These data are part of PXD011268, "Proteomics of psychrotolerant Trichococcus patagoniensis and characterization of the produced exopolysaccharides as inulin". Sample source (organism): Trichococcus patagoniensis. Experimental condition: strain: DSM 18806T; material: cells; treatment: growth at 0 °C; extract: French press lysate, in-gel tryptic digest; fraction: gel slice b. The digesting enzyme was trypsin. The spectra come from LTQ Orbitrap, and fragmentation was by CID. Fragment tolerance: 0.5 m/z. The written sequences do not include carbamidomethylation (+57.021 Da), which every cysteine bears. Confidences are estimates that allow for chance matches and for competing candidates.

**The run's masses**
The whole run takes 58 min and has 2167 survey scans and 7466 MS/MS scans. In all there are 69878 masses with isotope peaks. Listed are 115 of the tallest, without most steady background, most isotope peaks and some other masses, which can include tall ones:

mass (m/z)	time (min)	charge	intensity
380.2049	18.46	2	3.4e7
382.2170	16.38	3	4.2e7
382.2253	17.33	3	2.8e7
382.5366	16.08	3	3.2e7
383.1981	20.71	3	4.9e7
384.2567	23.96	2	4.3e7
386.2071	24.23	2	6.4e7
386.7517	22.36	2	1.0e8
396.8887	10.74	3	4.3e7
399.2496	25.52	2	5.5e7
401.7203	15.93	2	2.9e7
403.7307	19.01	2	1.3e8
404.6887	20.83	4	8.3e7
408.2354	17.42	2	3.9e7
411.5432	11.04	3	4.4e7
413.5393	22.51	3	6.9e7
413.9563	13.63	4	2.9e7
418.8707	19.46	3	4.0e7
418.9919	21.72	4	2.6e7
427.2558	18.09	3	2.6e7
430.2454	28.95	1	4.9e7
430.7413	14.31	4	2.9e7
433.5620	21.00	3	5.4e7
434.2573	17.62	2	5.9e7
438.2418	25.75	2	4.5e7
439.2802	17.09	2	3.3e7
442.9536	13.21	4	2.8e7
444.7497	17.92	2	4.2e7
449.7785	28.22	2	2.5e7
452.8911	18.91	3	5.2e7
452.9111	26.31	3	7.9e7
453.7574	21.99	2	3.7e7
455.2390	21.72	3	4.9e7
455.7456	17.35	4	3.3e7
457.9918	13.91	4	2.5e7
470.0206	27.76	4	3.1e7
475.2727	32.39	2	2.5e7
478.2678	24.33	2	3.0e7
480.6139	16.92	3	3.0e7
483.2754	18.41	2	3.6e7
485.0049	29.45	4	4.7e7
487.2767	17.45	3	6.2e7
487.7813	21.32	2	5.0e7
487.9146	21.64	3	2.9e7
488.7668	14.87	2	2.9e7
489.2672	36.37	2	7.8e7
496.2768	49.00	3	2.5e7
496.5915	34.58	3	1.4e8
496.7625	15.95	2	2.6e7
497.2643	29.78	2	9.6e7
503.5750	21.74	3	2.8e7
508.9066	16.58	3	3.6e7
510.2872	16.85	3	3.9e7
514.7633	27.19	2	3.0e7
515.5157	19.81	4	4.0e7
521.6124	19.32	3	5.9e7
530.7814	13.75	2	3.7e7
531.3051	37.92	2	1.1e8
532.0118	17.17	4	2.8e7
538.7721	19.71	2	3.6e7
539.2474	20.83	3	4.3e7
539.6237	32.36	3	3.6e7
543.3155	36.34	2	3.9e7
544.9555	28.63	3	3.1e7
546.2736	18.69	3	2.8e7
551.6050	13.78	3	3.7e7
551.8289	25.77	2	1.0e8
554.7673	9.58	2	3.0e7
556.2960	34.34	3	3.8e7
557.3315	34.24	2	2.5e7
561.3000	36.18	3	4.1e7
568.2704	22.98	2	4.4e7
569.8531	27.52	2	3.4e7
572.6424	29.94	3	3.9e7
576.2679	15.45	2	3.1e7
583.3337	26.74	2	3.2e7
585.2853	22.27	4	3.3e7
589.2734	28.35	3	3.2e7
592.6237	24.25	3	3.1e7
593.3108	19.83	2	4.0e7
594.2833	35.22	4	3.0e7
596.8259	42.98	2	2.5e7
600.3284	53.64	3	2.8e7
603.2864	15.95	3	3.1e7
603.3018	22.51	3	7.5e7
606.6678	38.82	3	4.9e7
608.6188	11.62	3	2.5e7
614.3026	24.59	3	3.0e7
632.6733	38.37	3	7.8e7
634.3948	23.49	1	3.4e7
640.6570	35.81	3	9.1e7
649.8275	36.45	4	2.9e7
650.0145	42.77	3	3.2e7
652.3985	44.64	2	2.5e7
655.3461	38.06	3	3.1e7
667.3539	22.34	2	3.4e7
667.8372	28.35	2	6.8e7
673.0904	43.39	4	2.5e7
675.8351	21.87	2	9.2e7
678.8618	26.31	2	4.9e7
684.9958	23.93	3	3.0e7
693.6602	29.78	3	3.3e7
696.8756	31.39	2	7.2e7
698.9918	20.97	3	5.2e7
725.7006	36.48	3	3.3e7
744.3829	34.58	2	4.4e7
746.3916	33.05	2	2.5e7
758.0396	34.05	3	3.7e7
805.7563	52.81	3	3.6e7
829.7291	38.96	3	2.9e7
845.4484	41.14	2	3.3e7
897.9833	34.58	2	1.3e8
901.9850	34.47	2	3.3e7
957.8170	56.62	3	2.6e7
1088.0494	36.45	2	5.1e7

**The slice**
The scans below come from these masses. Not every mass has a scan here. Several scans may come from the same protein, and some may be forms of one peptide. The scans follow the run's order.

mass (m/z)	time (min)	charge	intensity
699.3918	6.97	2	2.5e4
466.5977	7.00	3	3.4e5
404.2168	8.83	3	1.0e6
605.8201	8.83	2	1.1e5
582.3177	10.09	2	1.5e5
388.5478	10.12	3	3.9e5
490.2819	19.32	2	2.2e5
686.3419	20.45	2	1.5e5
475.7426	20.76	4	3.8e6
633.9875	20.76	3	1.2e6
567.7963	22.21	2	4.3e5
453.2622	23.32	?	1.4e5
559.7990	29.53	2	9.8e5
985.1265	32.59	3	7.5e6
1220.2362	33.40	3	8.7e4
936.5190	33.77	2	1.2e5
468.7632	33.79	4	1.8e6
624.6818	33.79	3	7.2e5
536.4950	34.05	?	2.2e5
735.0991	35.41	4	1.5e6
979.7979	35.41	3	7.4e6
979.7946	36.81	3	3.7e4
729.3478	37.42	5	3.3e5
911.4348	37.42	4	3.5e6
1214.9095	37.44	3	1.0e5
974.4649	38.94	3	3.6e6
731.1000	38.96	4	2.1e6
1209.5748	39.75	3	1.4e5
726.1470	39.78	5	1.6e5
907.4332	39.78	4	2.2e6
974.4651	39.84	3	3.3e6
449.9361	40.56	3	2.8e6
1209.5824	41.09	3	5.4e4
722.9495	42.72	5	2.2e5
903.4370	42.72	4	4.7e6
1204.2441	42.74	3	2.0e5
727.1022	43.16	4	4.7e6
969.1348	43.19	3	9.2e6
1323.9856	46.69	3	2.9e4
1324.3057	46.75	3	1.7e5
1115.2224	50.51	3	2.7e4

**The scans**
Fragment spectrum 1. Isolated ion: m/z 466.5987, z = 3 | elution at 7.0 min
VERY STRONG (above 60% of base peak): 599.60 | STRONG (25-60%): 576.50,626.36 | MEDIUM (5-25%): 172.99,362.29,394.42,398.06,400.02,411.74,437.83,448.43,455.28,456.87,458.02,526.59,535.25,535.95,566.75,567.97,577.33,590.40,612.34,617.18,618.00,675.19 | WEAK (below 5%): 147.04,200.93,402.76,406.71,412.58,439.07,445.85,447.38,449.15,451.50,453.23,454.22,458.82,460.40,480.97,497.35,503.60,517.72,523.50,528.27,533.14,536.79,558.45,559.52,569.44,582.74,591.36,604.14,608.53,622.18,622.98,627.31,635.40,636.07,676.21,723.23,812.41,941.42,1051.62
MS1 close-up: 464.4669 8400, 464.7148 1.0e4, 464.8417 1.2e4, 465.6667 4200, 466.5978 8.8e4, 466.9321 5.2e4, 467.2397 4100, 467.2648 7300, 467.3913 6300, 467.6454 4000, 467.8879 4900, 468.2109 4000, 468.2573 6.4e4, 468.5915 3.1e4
Marked peaks:
- 147.04: y1
- 675.19: y6
- 812.41: y7
- 406.71: y7 2+
- 941.42: y8
- 535.25: y9 2+
- 599.60: y10 2+
- 400.02: y10 3+
- 200.93: b2
- 723.23: b6
- 362.29: b6 2+
- 411.74: b7 2+
- 533.14: b9 2+
- 626.36: b11 2+
- 617.18: b11-H2O 2+
- 172.99: a2
- 526.59: y9-NH3 2+ or y9-H2O 2+
- 576.50: b10 2+ or y5
- 676.21: y6 isotope
Interpretation: SLKKEHVENSVK
ID confidence: firm, 99%

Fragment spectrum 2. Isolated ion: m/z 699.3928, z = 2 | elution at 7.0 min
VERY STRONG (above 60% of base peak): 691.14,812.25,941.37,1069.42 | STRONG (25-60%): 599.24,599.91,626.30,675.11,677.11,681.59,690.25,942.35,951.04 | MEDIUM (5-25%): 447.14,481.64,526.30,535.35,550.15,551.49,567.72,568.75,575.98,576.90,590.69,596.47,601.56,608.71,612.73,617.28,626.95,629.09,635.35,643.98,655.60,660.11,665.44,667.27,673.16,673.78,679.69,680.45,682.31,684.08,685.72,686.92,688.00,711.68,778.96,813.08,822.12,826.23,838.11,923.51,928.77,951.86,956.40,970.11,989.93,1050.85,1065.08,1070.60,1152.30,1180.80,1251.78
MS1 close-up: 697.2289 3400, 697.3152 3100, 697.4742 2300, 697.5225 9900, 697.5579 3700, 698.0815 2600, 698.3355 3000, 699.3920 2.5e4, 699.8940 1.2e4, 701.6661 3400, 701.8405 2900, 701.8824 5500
The same neutral mass as scan 1, at another charge and at about the same time. The peaks in common include that scan's b11 2+, y6, y7, y8, y9 2+ and y10 2+.
Marked peaks:
- 447.14: y4
- 575.98: y5
- 675.11: y6
- 812.25: y7
- 941.37: y8
- 1069.42: y9
- 535.35: y9 2+
- 599.24: y10 2+
- 1152.30: b10
- 626.30: b11 2+
- 690.25: parent-H2O 2+
- 691.14: parent-NH3 2+
- 813.08: y7 isotope
- 942.35: y8 isotope
- 1070.60: y9 isotope
Interpretation: SLKKEHVENSVK
ID confidence: firm, 99%

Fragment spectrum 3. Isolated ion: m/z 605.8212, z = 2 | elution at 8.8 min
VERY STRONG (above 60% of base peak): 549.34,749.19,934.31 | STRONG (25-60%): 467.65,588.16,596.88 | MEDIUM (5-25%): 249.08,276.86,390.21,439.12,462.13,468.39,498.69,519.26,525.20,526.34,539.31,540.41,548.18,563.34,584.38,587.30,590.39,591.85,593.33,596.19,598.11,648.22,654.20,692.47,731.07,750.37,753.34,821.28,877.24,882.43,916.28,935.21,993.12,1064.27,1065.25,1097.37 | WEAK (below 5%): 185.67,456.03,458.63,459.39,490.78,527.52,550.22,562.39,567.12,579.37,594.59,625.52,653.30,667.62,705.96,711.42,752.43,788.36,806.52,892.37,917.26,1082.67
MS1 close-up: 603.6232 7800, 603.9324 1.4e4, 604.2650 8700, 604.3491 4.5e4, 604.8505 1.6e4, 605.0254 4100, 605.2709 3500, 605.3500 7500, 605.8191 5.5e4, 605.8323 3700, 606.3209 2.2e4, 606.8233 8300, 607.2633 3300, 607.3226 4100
Marked peaks:
- 390.21: y4
- 519.26: y5
- 648.22: y6
- 749.19: y7
- 877.24: y8
- 439.12: y8 2+
- 934.31: y9
- 467.65: y9 2+
- 1097.37: y10
- 549.34: y10 2+
- 276.86: b2
- 462.13: b4
- 563.34: b5
- 821.28: b7
- 892.37: b8
- 993.12: b9
- 1064.27: b10
- 916.28: y9-H2O
- 249.08: a2
- 596.88: parent-H2O 2+
- 750.37: y7 isotope
- 935.21: y9 isotope
- 1065.25: b10 isotope
Interpretation: IYGKTEEATAK
ID confidence: firm, 99%

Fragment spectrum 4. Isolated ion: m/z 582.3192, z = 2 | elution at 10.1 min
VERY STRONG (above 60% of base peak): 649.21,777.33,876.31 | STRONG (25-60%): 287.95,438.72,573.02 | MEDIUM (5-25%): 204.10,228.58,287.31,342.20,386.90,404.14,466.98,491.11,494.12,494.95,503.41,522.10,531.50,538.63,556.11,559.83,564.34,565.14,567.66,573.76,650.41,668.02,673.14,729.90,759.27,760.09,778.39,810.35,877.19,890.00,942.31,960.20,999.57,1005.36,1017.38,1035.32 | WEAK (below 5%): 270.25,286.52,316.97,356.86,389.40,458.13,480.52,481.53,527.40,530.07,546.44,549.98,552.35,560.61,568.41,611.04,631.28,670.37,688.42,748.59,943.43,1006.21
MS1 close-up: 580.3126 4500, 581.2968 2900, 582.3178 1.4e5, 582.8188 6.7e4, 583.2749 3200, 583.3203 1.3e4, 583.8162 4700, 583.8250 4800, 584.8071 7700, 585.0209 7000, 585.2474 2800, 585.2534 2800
Marked peaks:
- 204.10: y2
- 316.97: y3
- 404.14: y4
- 491.11: y5
- 649.21: y7
- 777.33: y8
- 876.31: y9
- 438.72: y9 2+
- 1005.36: y10
- 503.41: y10 2+
- 538.63: y11 2+
- 287.95: b3
- 386.90: b4
- 673.14: b7
- 960.20: b10
- 1017.38: b11
- 631.28: y7-H2O
- 759.27: y8-H2O
- 494.12: y10-H2O 2+
- 942.31: b10-H2O
- 573.02: parent-H2O 2+
- 778.39: y8 isotope
- 877.19: y9 isotope
- 1006.21: y10 isotope
Interpretation: SAEVKASSSLGK
ID confidence: firm, 99%

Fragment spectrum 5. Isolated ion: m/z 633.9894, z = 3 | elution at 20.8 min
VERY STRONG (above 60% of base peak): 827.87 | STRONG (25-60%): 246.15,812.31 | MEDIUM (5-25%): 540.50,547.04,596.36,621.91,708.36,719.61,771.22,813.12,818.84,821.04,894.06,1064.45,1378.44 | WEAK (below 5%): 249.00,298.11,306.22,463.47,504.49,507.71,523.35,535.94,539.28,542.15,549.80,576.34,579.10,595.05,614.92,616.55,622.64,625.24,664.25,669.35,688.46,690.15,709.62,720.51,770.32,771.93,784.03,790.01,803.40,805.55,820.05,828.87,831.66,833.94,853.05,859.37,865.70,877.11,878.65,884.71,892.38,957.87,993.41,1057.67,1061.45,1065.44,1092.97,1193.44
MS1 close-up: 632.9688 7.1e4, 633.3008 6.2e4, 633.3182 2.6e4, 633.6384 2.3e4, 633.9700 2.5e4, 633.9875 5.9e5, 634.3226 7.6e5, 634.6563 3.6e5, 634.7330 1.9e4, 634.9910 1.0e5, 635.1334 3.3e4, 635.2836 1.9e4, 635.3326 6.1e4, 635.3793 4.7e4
Compared with scan 3, this peptide measures about 689.32 Da heavier. The peaks in common include scan 3's b8, b9 and b10. Moved by the same mass, divided by the ion's charge: scan 3's y9 2+ to 812.31 (y15 2+ here), y10 2+ to 894.06 (y16 2+ here).
Marked peaks:
- 246.15: y2
- 579.10: y5
- 708.36: y6
- 540.50: y10 2+
- 669.35: y12 2+
- 719.61: y13 2+
- 812.31: y15 2+
- 894.06: y16 2+
- 892.38: b8
- 993.41: b9
- 1064.45: b10
- 770.32: b14 2+
- 827.87: b15 2+
- 818.84: b15-H2O 2+
- 249.00: a2
- 306.22: a3
- 1065.44: b10 isotope
Interpretation: IYGKTEEATAKEAFDAR
ID confidence: firm, 99%

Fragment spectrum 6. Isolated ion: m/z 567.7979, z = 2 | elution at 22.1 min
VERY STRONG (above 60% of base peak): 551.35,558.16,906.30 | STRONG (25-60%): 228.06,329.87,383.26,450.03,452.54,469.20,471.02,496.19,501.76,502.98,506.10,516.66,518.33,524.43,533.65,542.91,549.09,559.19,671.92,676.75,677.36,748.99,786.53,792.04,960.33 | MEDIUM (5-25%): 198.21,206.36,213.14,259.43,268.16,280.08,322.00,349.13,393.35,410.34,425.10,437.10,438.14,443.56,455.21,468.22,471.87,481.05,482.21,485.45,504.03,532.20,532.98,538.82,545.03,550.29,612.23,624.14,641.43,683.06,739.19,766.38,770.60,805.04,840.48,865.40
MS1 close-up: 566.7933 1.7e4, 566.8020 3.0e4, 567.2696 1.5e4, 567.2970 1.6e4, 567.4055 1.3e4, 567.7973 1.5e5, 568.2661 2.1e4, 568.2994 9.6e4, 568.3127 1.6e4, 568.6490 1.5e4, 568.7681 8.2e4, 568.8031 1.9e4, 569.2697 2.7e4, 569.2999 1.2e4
Marked peaks:
- 506.10: y4
- 329.87: b4
Interpretation: NSGAEGLLVM(ox)K
ID confidence: good, 90%

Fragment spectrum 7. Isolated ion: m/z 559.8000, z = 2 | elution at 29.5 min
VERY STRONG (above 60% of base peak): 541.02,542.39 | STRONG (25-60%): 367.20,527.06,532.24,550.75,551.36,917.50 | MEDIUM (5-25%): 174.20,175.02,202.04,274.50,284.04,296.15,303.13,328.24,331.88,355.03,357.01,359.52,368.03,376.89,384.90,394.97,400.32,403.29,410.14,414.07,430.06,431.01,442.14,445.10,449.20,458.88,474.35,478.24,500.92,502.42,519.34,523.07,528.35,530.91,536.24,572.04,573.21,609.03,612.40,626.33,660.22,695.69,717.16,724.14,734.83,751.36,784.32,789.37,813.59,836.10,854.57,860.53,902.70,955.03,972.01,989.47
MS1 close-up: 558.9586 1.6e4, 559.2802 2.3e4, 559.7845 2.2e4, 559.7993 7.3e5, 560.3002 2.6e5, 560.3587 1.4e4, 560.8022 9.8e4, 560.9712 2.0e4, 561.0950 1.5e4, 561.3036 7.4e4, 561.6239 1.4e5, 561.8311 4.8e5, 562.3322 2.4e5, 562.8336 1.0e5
Marked peaks:
- 660.22: y6
- 789.37: y7
- 860.53: y8
- 917.50: y9
- 202.04: b2
- 442.14: b5-NH3
- 174.20: a2
- 550.75: parent-H2O 2+
Interpretation: NSGAEGLLVMK
ID confidence: firm, 99%

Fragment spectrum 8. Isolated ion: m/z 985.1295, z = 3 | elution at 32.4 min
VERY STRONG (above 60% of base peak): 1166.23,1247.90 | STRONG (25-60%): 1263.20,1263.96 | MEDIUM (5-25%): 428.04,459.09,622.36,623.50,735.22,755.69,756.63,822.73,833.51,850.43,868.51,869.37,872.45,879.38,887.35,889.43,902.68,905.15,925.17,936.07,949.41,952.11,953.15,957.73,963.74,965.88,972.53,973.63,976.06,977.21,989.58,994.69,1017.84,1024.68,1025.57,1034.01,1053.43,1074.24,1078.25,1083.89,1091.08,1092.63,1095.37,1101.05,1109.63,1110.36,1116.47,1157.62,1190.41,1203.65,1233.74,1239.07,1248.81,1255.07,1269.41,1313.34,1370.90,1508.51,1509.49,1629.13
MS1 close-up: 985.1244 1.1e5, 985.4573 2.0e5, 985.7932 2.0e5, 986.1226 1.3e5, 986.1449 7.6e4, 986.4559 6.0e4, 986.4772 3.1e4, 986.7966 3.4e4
Marked peaks:
- 459.09: y4
- 735.22: y6
- 905.15: y8
- 1508.51: y14
- 868.51: y16 2+
- 1263.96: y22 2+
- 1313.34: y23 2+
- 1370.90: y24 2+
- 428.04: b5
- 889.43: b16 2+
- 1024.68: b19 2+
- 1053.43: b20 2+
- 1109.63: b21 2+
- 1166.23: b22 2+
- 1247.90: b23 2+
- 887.35: y8-H2O
- 1239.07: b23-H2O 2+
- 1509.49: y14 isotope
Interpretation: AAADVFM(diox)MPHDQVGQM(ox)AEAGLLYPNTK
ID confidence: tentative, 50%
Runners-up: AAADVFMM(diox)PHDQVGQM(ox)AEAGLLYPNTK (speculative, 35%)
Same sequence; the site is what is uncertain.

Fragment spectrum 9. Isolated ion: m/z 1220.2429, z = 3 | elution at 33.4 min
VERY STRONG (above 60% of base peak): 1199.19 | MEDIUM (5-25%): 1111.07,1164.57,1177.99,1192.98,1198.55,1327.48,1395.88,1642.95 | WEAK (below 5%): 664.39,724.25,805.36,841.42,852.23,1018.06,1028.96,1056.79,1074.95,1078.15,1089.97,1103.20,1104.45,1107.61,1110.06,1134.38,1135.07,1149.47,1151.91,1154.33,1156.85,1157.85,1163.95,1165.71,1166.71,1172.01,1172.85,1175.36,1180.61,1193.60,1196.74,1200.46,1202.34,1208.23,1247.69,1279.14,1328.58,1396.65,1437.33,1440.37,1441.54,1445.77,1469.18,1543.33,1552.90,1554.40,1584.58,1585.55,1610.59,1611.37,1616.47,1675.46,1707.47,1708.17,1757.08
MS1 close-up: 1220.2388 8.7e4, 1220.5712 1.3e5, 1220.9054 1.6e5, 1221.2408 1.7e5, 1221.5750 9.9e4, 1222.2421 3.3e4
Marked peaks:
- 1164.57: y10
- 1327.48: y11
- 1440.37: y12
- 1610.59: y14
- 1156.85: y21 2+
- 1395.88: y25 2+
- 1172.85: y31 3+
- 1103.20: b10
- 1642.95: b30 2+
- 1165.71: y10 isotope
- 1328.58: y11 isotope
- 1441.54: y12 isotope
Interpretation: AAADVFM(diox)MPHDQVGQM(ox)AEAGLLYPNTKYADEVK
ID confidence: tentative, 45%
Runners-up: AAADVFMM(diox)PHDQVGQM(ox)AEAGLLYPNTKYADEVK (tentative, 40%)
Same sequence; the site is what is uncertain.

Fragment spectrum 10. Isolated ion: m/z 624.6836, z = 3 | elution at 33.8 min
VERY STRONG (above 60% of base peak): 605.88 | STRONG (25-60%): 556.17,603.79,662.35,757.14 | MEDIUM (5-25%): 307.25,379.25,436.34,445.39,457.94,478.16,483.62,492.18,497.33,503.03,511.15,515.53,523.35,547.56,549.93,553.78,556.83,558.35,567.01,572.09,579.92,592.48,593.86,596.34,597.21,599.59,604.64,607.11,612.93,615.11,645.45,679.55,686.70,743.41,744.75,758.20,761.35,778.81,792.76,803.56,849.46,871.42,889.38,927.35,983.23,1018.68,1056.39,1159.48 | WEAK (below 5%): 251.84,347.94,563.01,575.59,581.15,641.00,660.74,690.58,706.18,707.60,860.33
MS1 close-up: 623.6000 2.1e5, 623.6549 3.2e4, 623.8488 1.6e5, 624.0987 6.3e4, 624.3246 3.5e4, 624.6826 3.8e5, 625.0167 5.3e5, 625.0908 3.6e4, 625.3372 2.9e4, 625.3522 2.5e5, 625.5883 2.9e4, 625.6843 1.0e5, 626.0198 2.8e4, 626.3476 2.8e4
Marked peaks:
- 662.35: y5
- 761.35: y6
- 889.38: y7
- 558.35: y9 2+
- 593.86: y10 2+
- 572.09: b5
- 757.14: b7
- 379.25: b7 2+
- 983.23: b9
- 492.18: b9 2+
- 556.17: b10 2+
- 605.88: b11 2+
- 679.55: b12 2+
- 792.76: b14 2+
- 849.46: b15 2+
- 483.62: b9-NH3 2+ or b9-H2O 2+
- 597.21: b11-NH3 2+ or b11-H2O 2+
- 743.41: b13 2+ or y6-H2O
- 758.20: b7 isotope
Interpretation: IHIHANAPEQVFQVLR
ID confidence: firm, 99%

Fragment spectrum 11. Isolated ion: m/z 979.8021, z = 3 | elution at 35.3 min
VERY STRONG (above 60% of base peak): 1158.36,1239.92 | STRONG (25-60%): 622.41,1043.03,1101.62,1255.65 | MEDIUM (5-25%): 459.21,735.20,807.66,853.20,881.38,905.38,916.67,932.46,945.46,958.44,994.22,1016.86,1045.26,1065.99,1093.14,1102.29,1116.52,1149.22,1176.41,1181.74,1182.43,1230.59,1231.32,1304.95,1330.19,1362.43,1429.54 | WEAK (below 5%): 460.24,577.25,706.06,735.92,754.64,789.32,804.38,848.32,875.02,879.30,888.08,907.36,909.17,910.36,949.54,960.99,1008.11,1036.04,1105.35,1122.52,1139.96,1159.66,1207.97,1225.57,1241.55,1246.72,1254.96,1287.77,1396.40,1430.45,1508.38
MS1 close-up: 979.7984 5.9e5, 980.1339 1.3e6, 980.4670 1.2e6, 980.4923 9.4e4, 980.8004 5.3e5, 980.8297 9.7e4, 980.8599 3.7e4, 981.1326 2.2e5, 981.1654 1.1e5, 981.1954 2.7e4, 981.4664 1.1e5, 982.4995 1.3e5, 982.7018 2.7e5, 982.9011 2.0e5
Marked peaks:
- 459.21: y4
- 622.41: y5
- 735.20: y6
- 848.32: y7
- 905.38: y8
- 804.38: y15 2+
- 1043.03: y19 2+
- 1116.52: y20 2+
- 1181.74: y21 2+
- 1255.65: y22 2+
- 853.20: b8
- 1429.54: b13
- 881.38: b16 2+
- 1016.86: b19 2+
- 1045.26: b20 2+
- 1101.62: b21 2+
- 1158.36: b22 2+
- 1239.92: b23 2+
- 958.44: y9-H2O
- 460.24: y4 isotope
- 1430.45: b13 isotope
Interpretation: AAADVFMM(ox)PHDQVGQM(ox)AEAGLLYPNTK
ID confidence: good, 95%

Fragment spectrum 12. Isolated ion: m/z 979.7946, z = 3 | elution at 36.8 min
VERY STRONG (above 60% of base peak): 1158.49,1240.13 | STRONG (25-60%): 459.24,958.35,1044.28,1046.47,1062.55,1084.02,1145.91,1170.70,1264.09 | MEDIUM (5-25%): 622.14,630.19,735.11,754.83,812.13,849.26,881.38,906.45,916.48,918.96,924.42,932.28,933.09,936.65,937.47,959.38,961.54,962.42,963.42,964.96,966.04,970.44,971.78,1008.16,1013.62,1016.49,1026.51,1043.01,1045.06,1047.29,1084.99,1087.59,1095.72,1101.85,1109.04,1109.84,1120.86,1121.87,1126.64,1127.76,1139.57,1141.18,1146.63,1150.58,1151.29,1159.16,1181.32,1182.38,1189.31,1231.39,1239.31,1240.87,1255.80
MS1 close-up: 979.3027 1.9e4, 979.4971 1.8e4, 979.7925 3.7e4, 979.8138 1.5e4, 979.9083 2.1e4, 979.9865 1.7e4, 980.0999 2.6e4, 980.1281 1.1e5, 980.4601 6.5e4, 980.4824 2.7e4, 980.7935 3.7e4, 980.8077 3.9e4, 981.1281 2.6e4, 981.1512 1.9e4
Marked peaks:
- 459.24: y4
- 622.14: y5
- 754.83: y14 2+
- 1043.01: y19 2+
- 1182.38: y21 2+
- 1255.80: y22 2+
- 881.38: b16 2+
- 1158.49: b22 2+
- 1240.13: b23 2+
- 1087.59: b10 or y10-H2O
Interpretation: AAADVFM(ox)MPHDQVGQM(ox)AEAGLLYPNTK
ID confidence: tentative, 50%
Runners-up: AAADVFMM(ox)PHDQVGQM(ox)AEAGLLYPNTK (tentative, 40%)
Same sequence; the site is what is uncertain.

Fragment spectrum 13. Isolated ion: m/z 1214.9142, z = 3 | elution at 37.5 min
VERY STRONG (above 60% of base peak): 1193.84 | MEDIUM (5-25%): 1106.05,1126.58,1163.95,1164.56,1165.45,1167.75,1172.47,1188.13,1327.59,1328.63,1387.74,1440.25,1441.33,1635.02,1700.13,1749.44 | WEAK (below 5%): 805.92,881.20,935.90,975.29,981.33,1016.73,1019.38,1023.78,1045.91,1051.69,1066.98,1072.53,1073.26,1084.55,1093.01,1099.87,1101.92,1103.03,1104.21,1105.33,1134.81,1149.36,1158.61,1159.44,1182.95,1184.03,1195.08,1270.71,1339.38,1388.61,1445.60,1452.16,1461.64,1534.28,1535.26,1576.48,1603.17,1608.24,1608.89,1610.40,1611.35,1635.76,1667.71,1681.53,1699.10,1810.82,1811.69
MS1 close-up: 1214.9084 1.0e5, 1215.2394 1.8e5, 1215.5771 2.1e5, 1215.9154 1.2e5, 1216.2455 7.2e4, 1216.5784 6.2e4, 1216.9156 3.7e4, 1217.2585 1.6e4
Relative to scan 11, the neutral mass is about 705.34 Da heavier. Shared peaks include that scan's b21 2+ and b22 2+. Shifted by that mass, divided by the ion's charge: that scan's y4 to 1164.56 (y10 here), y5 to 1327.59 (y11 here), y22 2+ to 1608.24 (y28 2+ here).
Marked peaks:
- 1164.56: y10
- 1327.59: y11
- 1810.82: y16
- 1270.71: y23 2+
- 1339.38: y24 2+
- 1387.74: y25 2+
- 1608.24: y28 2+
- 1445.60: b13
- 981.33: b18 2+
- 1101.92: b21 2+
- 1158.61: b22 2+
- 1165.45: y10 isotope
- 1328.63: y11 isotope
- 1811.69: y16 isotope
Interpretation: AAADVFM(ox)M(ox)PHDQVGQMAEAGLLYPNTKYADEVK
ID confidence: firm, 98%

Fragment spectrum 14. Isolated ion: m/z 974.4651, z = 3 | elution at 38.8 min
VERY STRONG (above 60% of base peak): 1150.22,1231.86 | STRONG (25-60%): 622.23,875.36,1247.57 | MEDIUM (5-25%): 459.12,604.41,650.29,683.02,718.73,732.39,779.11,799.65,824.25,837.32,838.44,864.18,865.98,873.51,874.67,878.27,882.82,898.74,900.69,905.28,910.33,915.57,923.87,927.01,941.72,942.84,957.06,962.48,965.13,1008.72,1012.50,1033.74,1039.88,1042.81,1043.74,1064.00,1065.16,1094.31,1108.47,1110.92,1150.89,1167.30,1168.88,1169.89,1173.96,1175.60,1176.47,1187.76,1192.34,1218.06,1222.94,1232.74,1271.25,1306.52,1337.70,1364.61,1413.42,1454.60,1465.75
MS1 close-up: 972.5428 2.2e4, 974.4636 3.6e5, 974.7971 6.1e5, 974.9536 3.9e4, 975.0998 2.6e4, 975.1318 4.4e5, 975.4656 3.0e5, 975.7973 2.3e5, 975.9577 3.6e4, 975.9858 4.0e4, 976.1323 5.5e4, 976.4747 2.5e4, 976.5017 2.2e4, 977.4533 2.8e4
Relative to scan 11, this peptide measures about 16.01 Da lighter. Shared peaks include that scan's y4, y5, y8 and y19 2+. Moved by the same mass, divided by the ion's charge: scan 11's b8 to 837.32, b13 to 1413.42, b16 2+ to 873.51, b19 2+ to 1008.72, b22 2+ to 1150.22.
Marked peaks:
- 459.12: y4
- 622.23: y5
- 905.28: y8
- 1176.47: y11
- 1042.81: y19 2+
- 1108.47: y20 2+
- 1173.96: y21 2+
- 1247.57: y22 2+
- 837.32: b8
- 1413.42: b13
- 799.65: b15 2+
- 873.51: b16 2+
- 1008.72: b19 2+
- 1150.22: b22 2+
- 1231.86: b23 2+
- 1337.70: b25 2+
- 1306.52: y12-NH3
- 1222.94: b23-H2O 2+
- 838.44: b8 isotope
Interpretation: AAADVFMMPHDQVGQM(ox)AEAGLLYPNTK
ID confidence: good, 90%

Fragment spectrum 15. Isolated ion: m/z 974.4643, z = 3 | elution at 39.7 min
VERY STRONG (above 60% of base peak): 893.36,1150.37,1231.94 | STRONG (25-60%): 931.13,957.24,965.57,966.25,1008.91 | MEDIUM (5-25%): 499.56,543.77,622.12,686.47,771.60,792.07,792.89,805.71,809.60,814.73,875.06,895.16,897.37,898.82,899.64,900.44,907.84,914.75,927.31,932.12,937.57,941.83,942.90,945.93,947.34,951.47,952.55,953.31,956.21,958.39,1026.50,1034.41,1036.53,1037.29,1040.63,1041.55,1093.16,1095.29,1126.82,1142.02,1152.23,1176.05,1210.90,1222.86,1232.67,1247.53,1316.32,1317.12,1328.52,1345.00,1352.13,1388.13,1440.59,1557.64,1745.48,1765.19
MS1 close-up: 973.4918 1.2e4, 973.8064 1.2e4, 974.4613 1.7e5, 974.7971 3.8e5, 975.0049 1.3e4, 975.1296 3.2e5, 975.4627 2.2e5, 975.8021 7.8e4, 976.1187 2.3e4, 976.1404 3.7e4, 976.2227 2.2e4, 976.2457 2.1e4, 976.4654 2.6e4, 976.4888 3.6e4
Marked peaks:
- 622.12: y5
- 1247.53: y22 2+
- 927.31: y25 3+
- 1008.91: b19 2+
- 1150.37: b22 2+
- 1231.94: b23 2+
- 1388.13: b26 2+
- 1328.52: b25-H2O 2+
Interpretation: AAADVFM(ox)MPHDQVGQMAEAGLLYPNTK
ID confidence: tentative, 40%
Runners-up: AAADVFMM(ox)PHDQVGQMAEAGLLYPNTK (speculative, 30%); AAADVFMMPHDQVGQM(ox)AEAGLLYPNTK (speculative, 20%)
Same sequence; the site is what is uncertain.

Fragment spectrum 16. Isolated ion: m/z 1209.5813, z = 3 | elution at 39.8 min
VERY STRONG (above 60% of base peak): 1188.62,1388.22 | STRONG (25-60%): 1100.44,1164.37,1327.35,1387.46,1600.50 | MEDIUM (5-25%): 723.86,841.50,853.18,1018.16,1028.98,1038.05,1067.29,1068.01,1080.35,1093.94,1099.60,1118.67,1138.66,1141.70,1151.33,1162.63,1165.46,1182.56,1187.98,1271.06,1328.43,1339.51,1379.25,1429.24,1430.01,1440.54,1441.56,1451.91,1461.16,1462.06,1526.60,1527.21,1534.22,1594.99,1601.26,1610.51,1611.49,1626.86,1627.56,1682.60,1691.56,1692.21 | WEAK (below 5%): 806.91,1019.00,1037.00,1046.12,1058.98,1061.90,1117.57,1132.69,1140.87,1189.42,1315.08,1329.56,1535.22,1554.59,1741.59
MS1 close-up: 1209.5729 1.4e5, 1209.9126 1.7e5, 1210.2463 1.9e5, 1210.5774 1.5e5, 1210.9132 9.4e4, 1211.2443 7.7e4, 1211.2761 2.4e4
Compared with scan 13, the neutral mass is about 16.00 Da lighter. The peaks in common include scan 13's y10, y11, y24 2+ and y25 2+. Moved by the same mass, divided by the ion's charge: that scan's b13 to 1429.24, b21 2+ to 1093.94, y28 2+ to 1600.50.
Marked peaks:
- 1067.29: y9
- 1164.37: y10
- 1327.35: y11
- 1440.54: y12
- 1610.51: y14
- 1099.60: y20 2+
- 1339.51: y24 2+
- 1387.46: y25 2+
- 1461.16: y26 2+
- 1527.21: y27 2+
- 1018.16: y27 3+
- 1600.50: y28 2+
- 1100.44: y29 3+
- 1138.66: y30 3+
- 853.18: b8
- 1429.24: b13
- 1093.94: b21 2+
- 1388.22: b26 2+
- 1626.86: b30 2+
- 1691.56: b31 2+
- 841.50: y15 2+ or y23-H2O 3+
- 1165.46: y10 isotope
- 1328.43: y11 isotope
- 1441.56: y12 isotope
- 1611.49: y14 isotope
Interpretation: AAADVFMM(ox)PHDQVGQMAEAGLLYPNTKYADEVK
ID confidence: good, 90%
Runners-up: AAADVFM(ox)MPHDQVGQMAEAGLLYPNTKYADEVK (speculative, 10%)
Same sequence; the site is what is uncertain.

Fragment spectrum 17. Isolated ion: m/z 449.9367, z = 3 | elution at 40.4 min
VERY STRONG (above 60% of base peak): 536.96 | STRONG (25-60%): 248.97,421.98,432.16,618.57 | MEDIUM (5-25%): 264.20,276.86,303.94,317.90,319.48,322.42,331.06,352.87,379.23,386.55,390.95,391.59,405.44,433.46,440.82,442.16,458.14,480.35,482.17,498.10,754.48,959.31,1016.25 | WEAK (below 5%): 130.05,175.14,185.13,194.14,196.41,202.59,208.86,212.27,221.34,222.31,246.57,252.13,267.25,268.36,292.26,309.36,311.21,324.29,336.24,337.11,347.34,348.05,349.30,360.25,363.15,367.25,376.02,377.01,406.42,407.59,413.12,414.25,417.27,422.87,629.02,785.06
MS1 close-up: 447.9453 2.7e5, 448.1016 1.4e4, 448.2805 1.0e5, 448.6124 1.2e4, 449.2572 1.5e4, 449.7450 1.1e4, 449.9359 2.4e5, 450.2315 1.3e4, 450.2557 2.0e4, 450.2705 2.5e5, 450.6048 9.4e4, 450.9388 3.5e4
Marked peaks: none
Interpretation: not identified

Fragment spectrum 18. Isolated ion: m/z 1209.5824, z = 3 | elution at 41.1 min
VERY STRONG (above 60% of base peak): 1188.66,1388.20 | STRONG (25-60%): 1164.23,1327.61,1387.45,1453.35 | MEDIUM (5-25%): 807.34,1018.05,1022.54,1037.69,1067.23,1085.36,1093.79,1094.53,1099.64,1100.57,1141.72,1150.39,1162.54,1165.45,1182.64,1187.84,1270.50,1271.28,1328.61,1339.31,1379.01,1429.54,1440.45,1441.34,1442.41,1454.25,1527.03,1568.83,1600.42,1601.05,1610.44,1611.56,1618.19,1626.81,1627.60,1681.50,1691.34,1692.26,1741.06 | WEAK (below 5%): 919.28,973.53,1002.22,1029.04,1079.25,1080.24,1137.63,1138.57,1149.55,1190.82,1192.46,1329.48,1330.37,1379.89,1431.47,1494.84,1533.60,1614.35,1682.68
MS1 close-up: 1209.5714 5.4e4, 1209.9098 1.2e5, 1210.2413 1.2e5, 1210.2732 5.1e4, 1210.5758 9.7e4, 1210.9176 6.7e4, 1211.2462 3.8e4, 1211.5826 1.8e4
Same precursor as scan 16. A modification may sit on another residue here, which would move the fragments between the two sites. The peaks in common include scan 16's y9, y10, y11, y12, y14, y25 2+, y27 2+ and y28 2+.
Marked peaks:
- 1067.23: y9
- 1164.23: y10
- 1327.61: y11
- 1440.45: y12
- 1610.44: y14
- 1681.50: y15
- 1270.50: y23 2+
- 1387.45: y25 2+
- 1453.35: y26 2+
- 1527.03: y27 2+
- 1600.42: y28 2+
- 1429.54: b13
- 1614.35: b15
- 1037.69: b20 2+
- 1093.79: b21 2+
- 1150.39: b22 2+
- 1388.20: b26 2+
- 1533.60: b28 2+
- 1568.83: b29 2+
- 1626.81: b30 2+
- 1691.34: b31 2+
- 1328.61: y11 isotope
- 1441.34: y12 isotope
- 1611.56: y14 isotope
- 1682.68: y15 isotope
Interpretation: AAADVFM(ox)MPHDQVGQMAEAGLLYPNTKYADEVK
ID confidence: good, 90%
Runners-up: AAADVFMM(ox)PHDQVGQMAEAGLLYPNTKYADEVK (speculative, 10%)
Same sequence; the site is what is uncertain.

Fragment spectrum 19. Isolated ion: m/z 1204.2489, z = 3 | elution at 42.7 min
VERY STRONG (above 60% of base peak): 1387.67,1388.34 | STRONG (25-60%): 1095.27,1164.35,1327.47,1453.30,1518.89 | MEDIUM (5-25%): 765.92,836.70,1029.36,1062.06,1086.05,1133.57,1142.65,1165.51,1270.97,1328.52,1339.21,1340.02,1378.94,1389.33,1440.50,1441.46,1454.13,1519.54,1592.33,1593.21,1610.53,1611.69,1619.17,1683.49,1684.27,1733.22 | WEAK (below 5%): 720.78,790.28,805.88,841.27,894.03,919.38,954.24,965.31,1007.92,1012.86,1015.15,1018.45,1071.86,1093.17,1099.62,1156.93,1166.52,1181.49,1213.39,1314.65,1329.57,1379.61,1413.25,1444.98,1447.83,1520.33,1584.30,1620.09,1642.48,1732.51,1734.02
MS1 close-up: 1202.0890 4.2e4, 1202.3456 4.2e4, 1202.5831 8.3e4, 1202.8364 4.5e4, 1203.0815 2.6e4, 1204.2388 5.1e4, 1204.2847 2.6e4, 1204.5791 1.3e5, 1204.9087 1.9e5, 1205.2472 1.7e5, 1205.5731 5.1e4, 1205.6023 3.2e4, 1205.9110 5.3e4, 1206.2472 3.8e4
Compared with scan 16, the neutral mass is about 16.00 Da lighter. Shared peaks include scan 16's y10, y11, y12, y14, y20 2+, y24 2+ and y25 2+. Shifted by that mass, divided by the ion's charge: that scan's b21 2+ to 1086.05, b30 2+ to 1619.17, y26 2+ to 1453.30, y27 2+ to 1518.89, y28 2+ to 1592.33.
Marked peaks:
- 1164.35: y10
- 1327.47: y11
- 1440.50: y12
- 1610.53: y14
- 1099.62: y20 2+
- 1339.21: y24 2+
- 1387.67: y25 2+
- 1453.30: y26 2+
- 1518.89: y27 2+
- 1592.33: y28 2+
- 965.31: b18 2+
- 1029.36: b20 2+
- 1086.05: b21 2+
- 1619.17: b30 2+
- 1133.57: b22-H2O 2+
- 1062.06: y19-H2O 2+ or y28 3+
- 1378.94: y25-NH3 2+ or y25-H2O 2+
- 1165.51: y10 isotope
- 1328.52: y11 isotope
- 1441.46: y12 isotope
- 1611.69: y14 isotope
Interpretation: AAADVFMMPHDQVGQMAEAGLLYPNTKYADEVK
ID confidence: firm, 99%

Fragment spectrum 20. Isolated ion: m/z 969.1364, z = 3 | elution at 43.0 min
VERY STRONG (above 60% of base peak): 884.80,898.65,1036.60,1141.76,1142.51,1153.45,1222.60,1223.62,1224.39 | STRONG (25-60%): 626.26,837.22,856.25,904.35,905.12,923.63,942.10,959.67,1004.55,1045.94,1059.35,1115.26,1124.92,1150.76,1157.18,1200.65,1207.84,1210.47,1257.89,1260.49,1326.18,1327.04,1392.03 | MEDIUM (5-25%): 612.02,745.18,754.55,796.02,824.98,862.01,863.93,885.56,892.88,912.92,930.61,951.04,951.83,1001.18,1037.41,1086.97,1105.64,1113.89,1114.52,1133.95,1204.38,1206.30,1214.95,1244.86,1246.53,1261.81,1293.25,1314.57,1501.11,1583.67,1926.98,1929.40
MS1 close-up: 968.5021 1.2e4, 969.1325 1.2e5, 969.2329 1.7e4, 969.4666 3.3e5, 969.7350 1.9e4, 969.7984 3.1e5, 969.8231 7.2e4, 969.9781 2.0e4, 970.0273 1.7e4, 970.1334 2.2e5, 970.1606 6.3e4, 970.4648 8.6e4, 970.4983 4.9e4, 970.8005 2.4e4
Against scan 14, the neutral mass is about 15.99 Da lighter. The peaks in common include scan 14's b8. Shifted by that mass, divided by the ion's charge: scan 14's b19 2+ to 1001.18, b22 2+ to 1142.51.
Marked peaks:
- 1105.64: y10
- 837.22: b8
- 1314.57: b12
- 1001.18: b19 2+
- 1142.51: b22 2+
Interpretation: AAADVFMMPHDQVGQMAEAGLLYPNTK
ID confidence: good, 90%

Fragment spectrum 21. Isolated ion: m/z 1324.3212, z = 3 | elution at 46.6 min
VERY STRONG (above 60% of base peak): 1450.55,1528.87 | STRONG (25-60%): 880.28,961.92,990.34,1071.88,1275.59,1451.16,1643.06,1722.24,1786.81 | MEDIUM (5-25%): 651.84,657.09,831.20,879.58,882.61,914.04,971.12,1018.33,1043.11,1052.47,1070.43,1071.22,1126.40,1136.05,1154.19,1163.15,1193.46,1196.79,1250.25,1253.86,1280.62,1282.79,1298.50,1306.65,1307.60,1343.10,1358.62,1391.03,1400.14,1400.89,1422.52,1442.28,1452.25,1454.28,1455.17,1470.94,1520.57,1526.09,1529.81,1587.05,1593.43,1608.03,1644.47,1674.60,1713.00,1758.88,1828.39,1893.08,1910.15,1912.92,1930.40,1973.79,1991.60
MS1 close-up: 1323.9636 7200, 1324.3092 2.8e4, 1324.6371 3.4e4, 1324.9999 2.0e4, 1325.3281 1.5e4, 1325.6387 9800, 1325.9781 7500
Marked peaks:
- 880.28: y15 2+
- 990.34: y17 2+
- 1071.88: y18 2+
- 1193.46: y20 2+
- 1400.89: y23 2+
- 1451.16: y24 2+
- 1528.87: y26 2+
- 1643.06: y28 2+
- 1722.24: y30 2+
- 1786.81: y31 2+
- 1070.43: b11
- 1422.52: b26 2+
- 1674.60: b30 2+
- 1912.92: b34 2+
- 882.61: y7-H2O
- 1298.50: y22-H2O 2+
- 1442.28: y24-H2O 2+
- 1052.47: b11-H2O
- 961.92: y16 2+ or y24-H2O 3+
Interpretation: ANNVESAVEGVTWNDELYGYPYGVESQVLYYN(deam)KAK
ID confidence: speculative, 35%
Runners-up: ANNVESAVEGVTWNDELYGYPYGVESQVLYYNKAK picked at isotope +1 (speculative, 30%); ANNVESAVEGVTWN(deam)DELYGYPYGVESQVLYYNKAK (speculative, 15%); ANNVESAVEGVTWNDELYGYPYGVESQ(deam)VLYYNKAK (speculative, 10%)
Either deamidation, or the instrument picked a heavier isotope.

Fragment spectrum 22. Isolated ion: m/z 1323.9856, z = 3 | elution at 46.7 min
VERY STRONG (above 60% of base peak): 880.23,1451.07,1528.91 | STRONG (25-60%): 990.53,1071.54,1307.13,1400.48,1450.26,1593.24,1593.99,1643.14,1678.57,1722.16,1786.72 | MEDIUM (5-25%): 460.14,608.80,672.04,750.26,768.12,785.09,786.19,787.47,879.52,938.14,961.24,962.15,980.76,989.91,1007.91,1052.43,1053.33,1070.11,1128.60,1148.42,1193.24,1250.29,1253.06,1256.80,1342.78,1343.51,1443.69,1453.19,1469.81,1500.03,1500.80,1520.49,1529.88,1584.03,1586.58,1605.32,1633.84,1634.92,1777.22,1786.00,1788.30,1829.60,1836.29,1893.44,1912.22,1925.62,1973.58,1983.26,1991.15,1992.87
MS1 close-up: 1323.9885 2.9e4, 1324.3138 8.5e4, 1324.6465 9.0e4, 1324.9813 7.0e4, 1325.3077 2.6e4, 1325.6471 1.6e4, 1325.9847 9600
Marked peaks:
- 460.14: y4
- 786.19: y6
- 1342.78: y11
- 672.04: y11 2+
- 750.26: y13 2+
- 880.23: y15 2+
- 989.91: y17 2+
- 1071.54: y18 2+
- 1250.29: y21 2+
- 1307.13: y22 2+
- 1400.48: y23 2+
- 1451.07: y24 2+
- 1500.03: y25 2+
- 1528.91: y26 2+
- 1643.14: y28 2+
- 1678.57: y29 2+
- 1722.16: y30 2+
- 1148.42: y30 3+
- 1786.72: y31 2+
- 1836.29: y32 2+
- 1586.58: b15
- 1912.22: b34 2+
- 1633.84: y28-H2O 2+
- 1052.43: b11-H2O
- 1443.69: a14
Interpretation: ANNVESAVEGVTWNDELYGYPYGVESQVLYYNKAK
ID confidence: good, 90%

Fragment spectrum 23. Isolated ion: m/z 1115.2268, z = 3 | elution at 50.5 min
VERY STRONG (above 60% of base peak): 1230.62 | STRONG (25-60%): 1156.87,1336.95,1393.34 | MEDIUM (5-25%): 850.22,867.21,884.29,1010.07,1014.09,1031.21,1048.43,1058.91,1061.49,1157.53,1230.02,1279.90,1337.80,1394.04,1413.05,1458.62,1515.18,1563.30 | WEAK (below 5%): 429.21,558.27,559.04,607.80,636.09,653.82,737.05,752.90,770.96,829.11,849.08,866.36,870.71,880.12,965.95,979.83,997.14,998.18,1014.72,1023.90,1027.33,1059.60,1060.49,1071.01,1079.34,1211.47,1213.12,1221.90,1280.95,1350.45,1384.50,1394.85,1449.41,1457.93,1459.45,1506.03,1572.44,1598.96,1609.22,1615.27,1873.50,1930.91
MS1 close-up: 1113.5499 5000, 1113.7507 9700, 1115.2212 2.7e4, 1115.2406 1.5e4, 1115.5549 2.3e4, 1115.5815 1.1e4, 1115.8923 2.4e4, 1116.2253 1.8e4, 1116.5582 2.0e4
Marked peaks:
- 880.12: y17 2+
- 1930.91: y19
- 965.95: y19 2+
- 1058.91: y21 2+
- 1156.87: y23 2+
- 1230.62: y24 2+
- 1279.90: y25 2+
- 1394.04: y27 2+
- 1458.62: y28 2+
- 1515.18: y29 2+
- 1048.43: y30 3+
- 1615.27: y31 2+
- 558.27: b5
- 884.29: b8
- 1393.34: b27 2+
- 866.36: b8-H2O
- 1336.95: b26 2+ or y26 2+
Interpretation: NSLNEINVFPVADGDTGSNLSSTMHAIILDAK
ID confidence: firm, 99%

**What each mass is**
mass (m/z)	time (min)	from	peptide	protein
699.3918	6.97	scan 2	SLKKEHVENSVK	DUF4097 and DUF4098 domain-containing protein YvlB (A0A2T5IMF2)
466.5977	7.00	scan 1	SLKKEHVENSVK	DUF4097 and DUF4098 domain-containing protein YvlB (A0A2T5IMF2)
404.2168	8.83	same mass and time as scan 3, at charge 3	IYGKTEEATAK	DUF4097 and DUF4098 domain-containing protein YvlB (A0A2T5IMF2)
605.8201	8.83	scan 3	IYGKTEEATAK	DUF4097 and DUF4098 domain-containing protein YvlB (A0A2T5IMF2)
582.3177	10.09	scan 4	SAEVKASSSLGK	DUF4097 and DUF4098 domain-containing protein YvlB (A0A2T5IMF2)
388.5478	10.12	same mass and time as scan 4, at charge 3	SAEVKASSSLGK	DUF4097 and DUF4098 domain-containing protein YvlB (A0A2T5IMF2)
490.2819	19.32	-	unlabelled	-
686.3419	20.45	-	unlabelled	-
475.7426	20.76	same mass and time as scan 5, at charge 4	IYGKTEEATAKEAFDAR	DUF4097 and DUF4098 domain-containing protein YvlB (A0A2T5IMF2)
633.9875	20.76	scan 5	IYGKTEEATAKEAFDAR	DUF4097 and DUF4098 domain-containing protein YvlB (A0A2T5IMF2)
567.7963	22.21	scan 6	NSGAEGLLVM(ox)K	DhaL domain-containing protein (A0A2T5ILD7)
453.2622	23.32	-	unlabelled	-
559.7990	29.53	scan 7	NSGAEGLLVMK	DhaL domain-containing protein (A0A2T5ILD7)
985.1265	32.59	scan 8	AAADVFM(diox)MPHDQVGQM(ox)AEAGLLYPNTK (site uncertain)	Carbohydrate ABC transporter substrate-binding protein (CUT1 family) (A0A2T5INT0)
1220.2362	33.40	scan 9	AAADVFM(diox)MPHDQVGQM(ox)AEAGLLYPNTKYADEVK (site uncertain)	Carbohydrate ABC transporter substrate-binding protein (CUT1 family) (A0A2T5INT0)
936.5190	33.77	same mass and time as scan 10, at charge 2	IHIHANAPEQVFQVLR	DhaL domain-containing protein (A0A2T5ILD7)
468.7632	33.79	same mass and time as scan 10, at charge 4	IHIHANAPEQVFQVLR	DhaL domain-containing protein (A0A2T5ILD7)
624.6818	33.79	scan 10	IHIHANAPEQVFQVLR	DhaL domain-containing protein (A0A2T5ILD7)
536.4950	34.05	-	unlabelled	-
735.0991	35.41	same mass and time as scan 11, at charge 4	AAADVFMM(ox)PHDQVGQM(ox)AEAGLLYPNTK	Carbohydrate ABC transporter substrate-binding protein (CUT1 family) (A0A2T5INT0)
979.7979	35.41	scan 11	AAADVFMM(ox)PHDQVGQM(ox)AEAGLLYPNTK	Carbohydrate ABC transporter substrate-binding protein (CUT1 family) (A0A2T5INT0)
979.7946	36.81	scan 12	AAADVFM(ox)MPHDQVGQM(ox)AEAGLLYPNTK (site uncertain)	Carbohydrate ABC transporter substrate-binding protein (CUT1 family) (A0A2T5INT0)
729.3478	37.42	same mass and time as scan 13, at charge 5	AAADVFM(ox)M(ox)PHDQVGQMAEAGLLYPNTKYADEVK	Carbohydrate ABC transporter substrate-binding protein (CUT1 family) (A0A2T5INT0)
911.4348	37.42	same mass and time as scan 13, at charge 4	AAADVFM(ox)M(ox)PHDQVGQMAEAGLLYPNTKYADEVK	Carbohydrate ABC transporter substrate-binding protein (CUT1 family) (A0A2T5INT0)
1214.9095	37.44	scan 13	AAADVFM(ox)M(ox)PHDQVGQMAEAGLLYPNTKYADEVK	Carbohydrate ABC transporter substrate-binding protein (CUT1 family) (A0A2T5INT0)
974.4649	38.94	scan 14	AAADVFMMPHDQVGQM(ox)AEAGLLYPNTK	Carbohydrate ABC transporter substrate-binding protein (CUT1 family) (A0A2T5INT0)
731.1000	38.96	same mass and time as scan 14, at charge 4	AAADVFMMPHDQVGQM(ox)AEAGLLYPNTK	Carbohydrate ABC transporter substrate-binding protein (CUT1 family) (A0A2T5INT0)
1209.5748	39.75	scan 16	AAADVFMM(ox)PHDQVGQMAEAGLLYPNTKYADEVK (site uncertain)	Carbohydrate ABC transporter substrate-binding protein (CUT1 family) (A0A2T5INT0)
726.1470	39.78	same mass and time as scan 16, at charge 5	AAADVFMM(ox)PHDQVGQMAEAGLLYPNTKYADEVK (site uncertain)	Carbohydrate ABC transporter substrate-binding protein (CUT1 family) (A0A2T5INT0)
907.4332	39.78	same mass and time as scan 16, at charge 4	AAADVFMM(ox)PHDQVGQMAEAGLLYPNTKYADEVK (site uncertain)	Carbohydrate ABC transporter substrate-binding protein (CUT1 family) (A0A2T5INT0)
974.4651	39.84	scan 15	AAADVFM(ox)MPHDQVGQMAEAGLLYPNTK (site uncertain)	Carbohydrate ABC transporter substrate-binding protein (CUT1 family) (A0A2T5INT0)
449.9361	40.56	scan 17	unlabelled	-
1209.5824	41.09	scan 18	AAADVFM(ox)MPHDQVGQMAEAGLLYPNTKYADEVK (site uncertain)	Carbohydrate ABC transporter substrate-binding protein (CUT1 family) (A0A2T5INT0)
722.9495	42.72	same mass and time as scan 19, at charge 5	AAADVFMMPHDQVGQMAEAGLLYPNTKYADEVK	Carbohydrate ABC transporter substrate-binding protein (CUT1 family) (A0A2T5INT0)
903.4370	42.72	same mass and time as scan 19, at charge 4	AAADVFMMPHDQVGQMAEAGLLYPNTKYADEVK	Carbohydrate ABC transporter substrate-binding protein (CUT1 family) (A0A2T5INT0)
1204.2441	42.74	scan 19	AAADVFMMPHDQVGQMAEAGLLYPNTKYADEVK	Carbohydrate ABC transporter substrate-binding protein (CUT1 family) (A0A2T5INT0)
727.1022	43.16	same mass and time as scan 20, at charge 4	AAADVFMMPHDQVGQMAEAGLLYPNTK	Carbohydrate ABC transporter substrate-binding protein (CUT1 family) (A0A2T5INT0)
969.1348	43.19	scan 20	AAADVFMMPHDQVGQMAEAGLLYPNTK	Carbohydrate ABC transporter substrate-binding protein (CUT1 family) (A0A2T5INT0)
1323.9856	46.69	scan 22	ANNVESAVEGVTWNDELYGYPYGVESQVLYYNKAK	Carbohydrate ABC transporter substrate-binding protein (CUT1 family) (A0A2T5INT0)
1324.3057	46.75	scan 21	ANNVESAVEGVTWNDELYGYPYGVESQVLYYN(deam)KAK (uncertain)	Carbohydrate ABC transporter substrate-binding protein (CUT1 family) (A0A2T5INT0)
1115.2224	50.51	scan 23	NSLNEINVFPVADGDTGSNLSSTMHAIILDAK	DhaL domain-containing protein (A0A2T5ILD7)

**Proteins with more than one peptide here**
- Scans 1, 2, 3, 4 and 5: 4 peptides of DUF4097 and DUF4098 domain-containing protein YvlB (C8U37_106140, A0A2T5IMF2). These scans cover residues 162-173, 278-294 and 443-454 of its 503 residues.
- Scans 6, 7, 10 and 23: 3 peptides of DhaL domain-containing protein (C8U37_1079, A0A2T5ILD7). These scans cover residues 27-58, 272-287 and 432-442 of its 597 residues.
- Scans 8, 9, 11, 12, 13, 14, 15, 16, 18, 19, 20, 21 and 22: 3 peptides of Carbohydrate ABC transporter substrate-binding protein (CUT1 family) (C8U37_104100, A0A2T5INT0). These scans cover residues 98-165 of its 424 residues.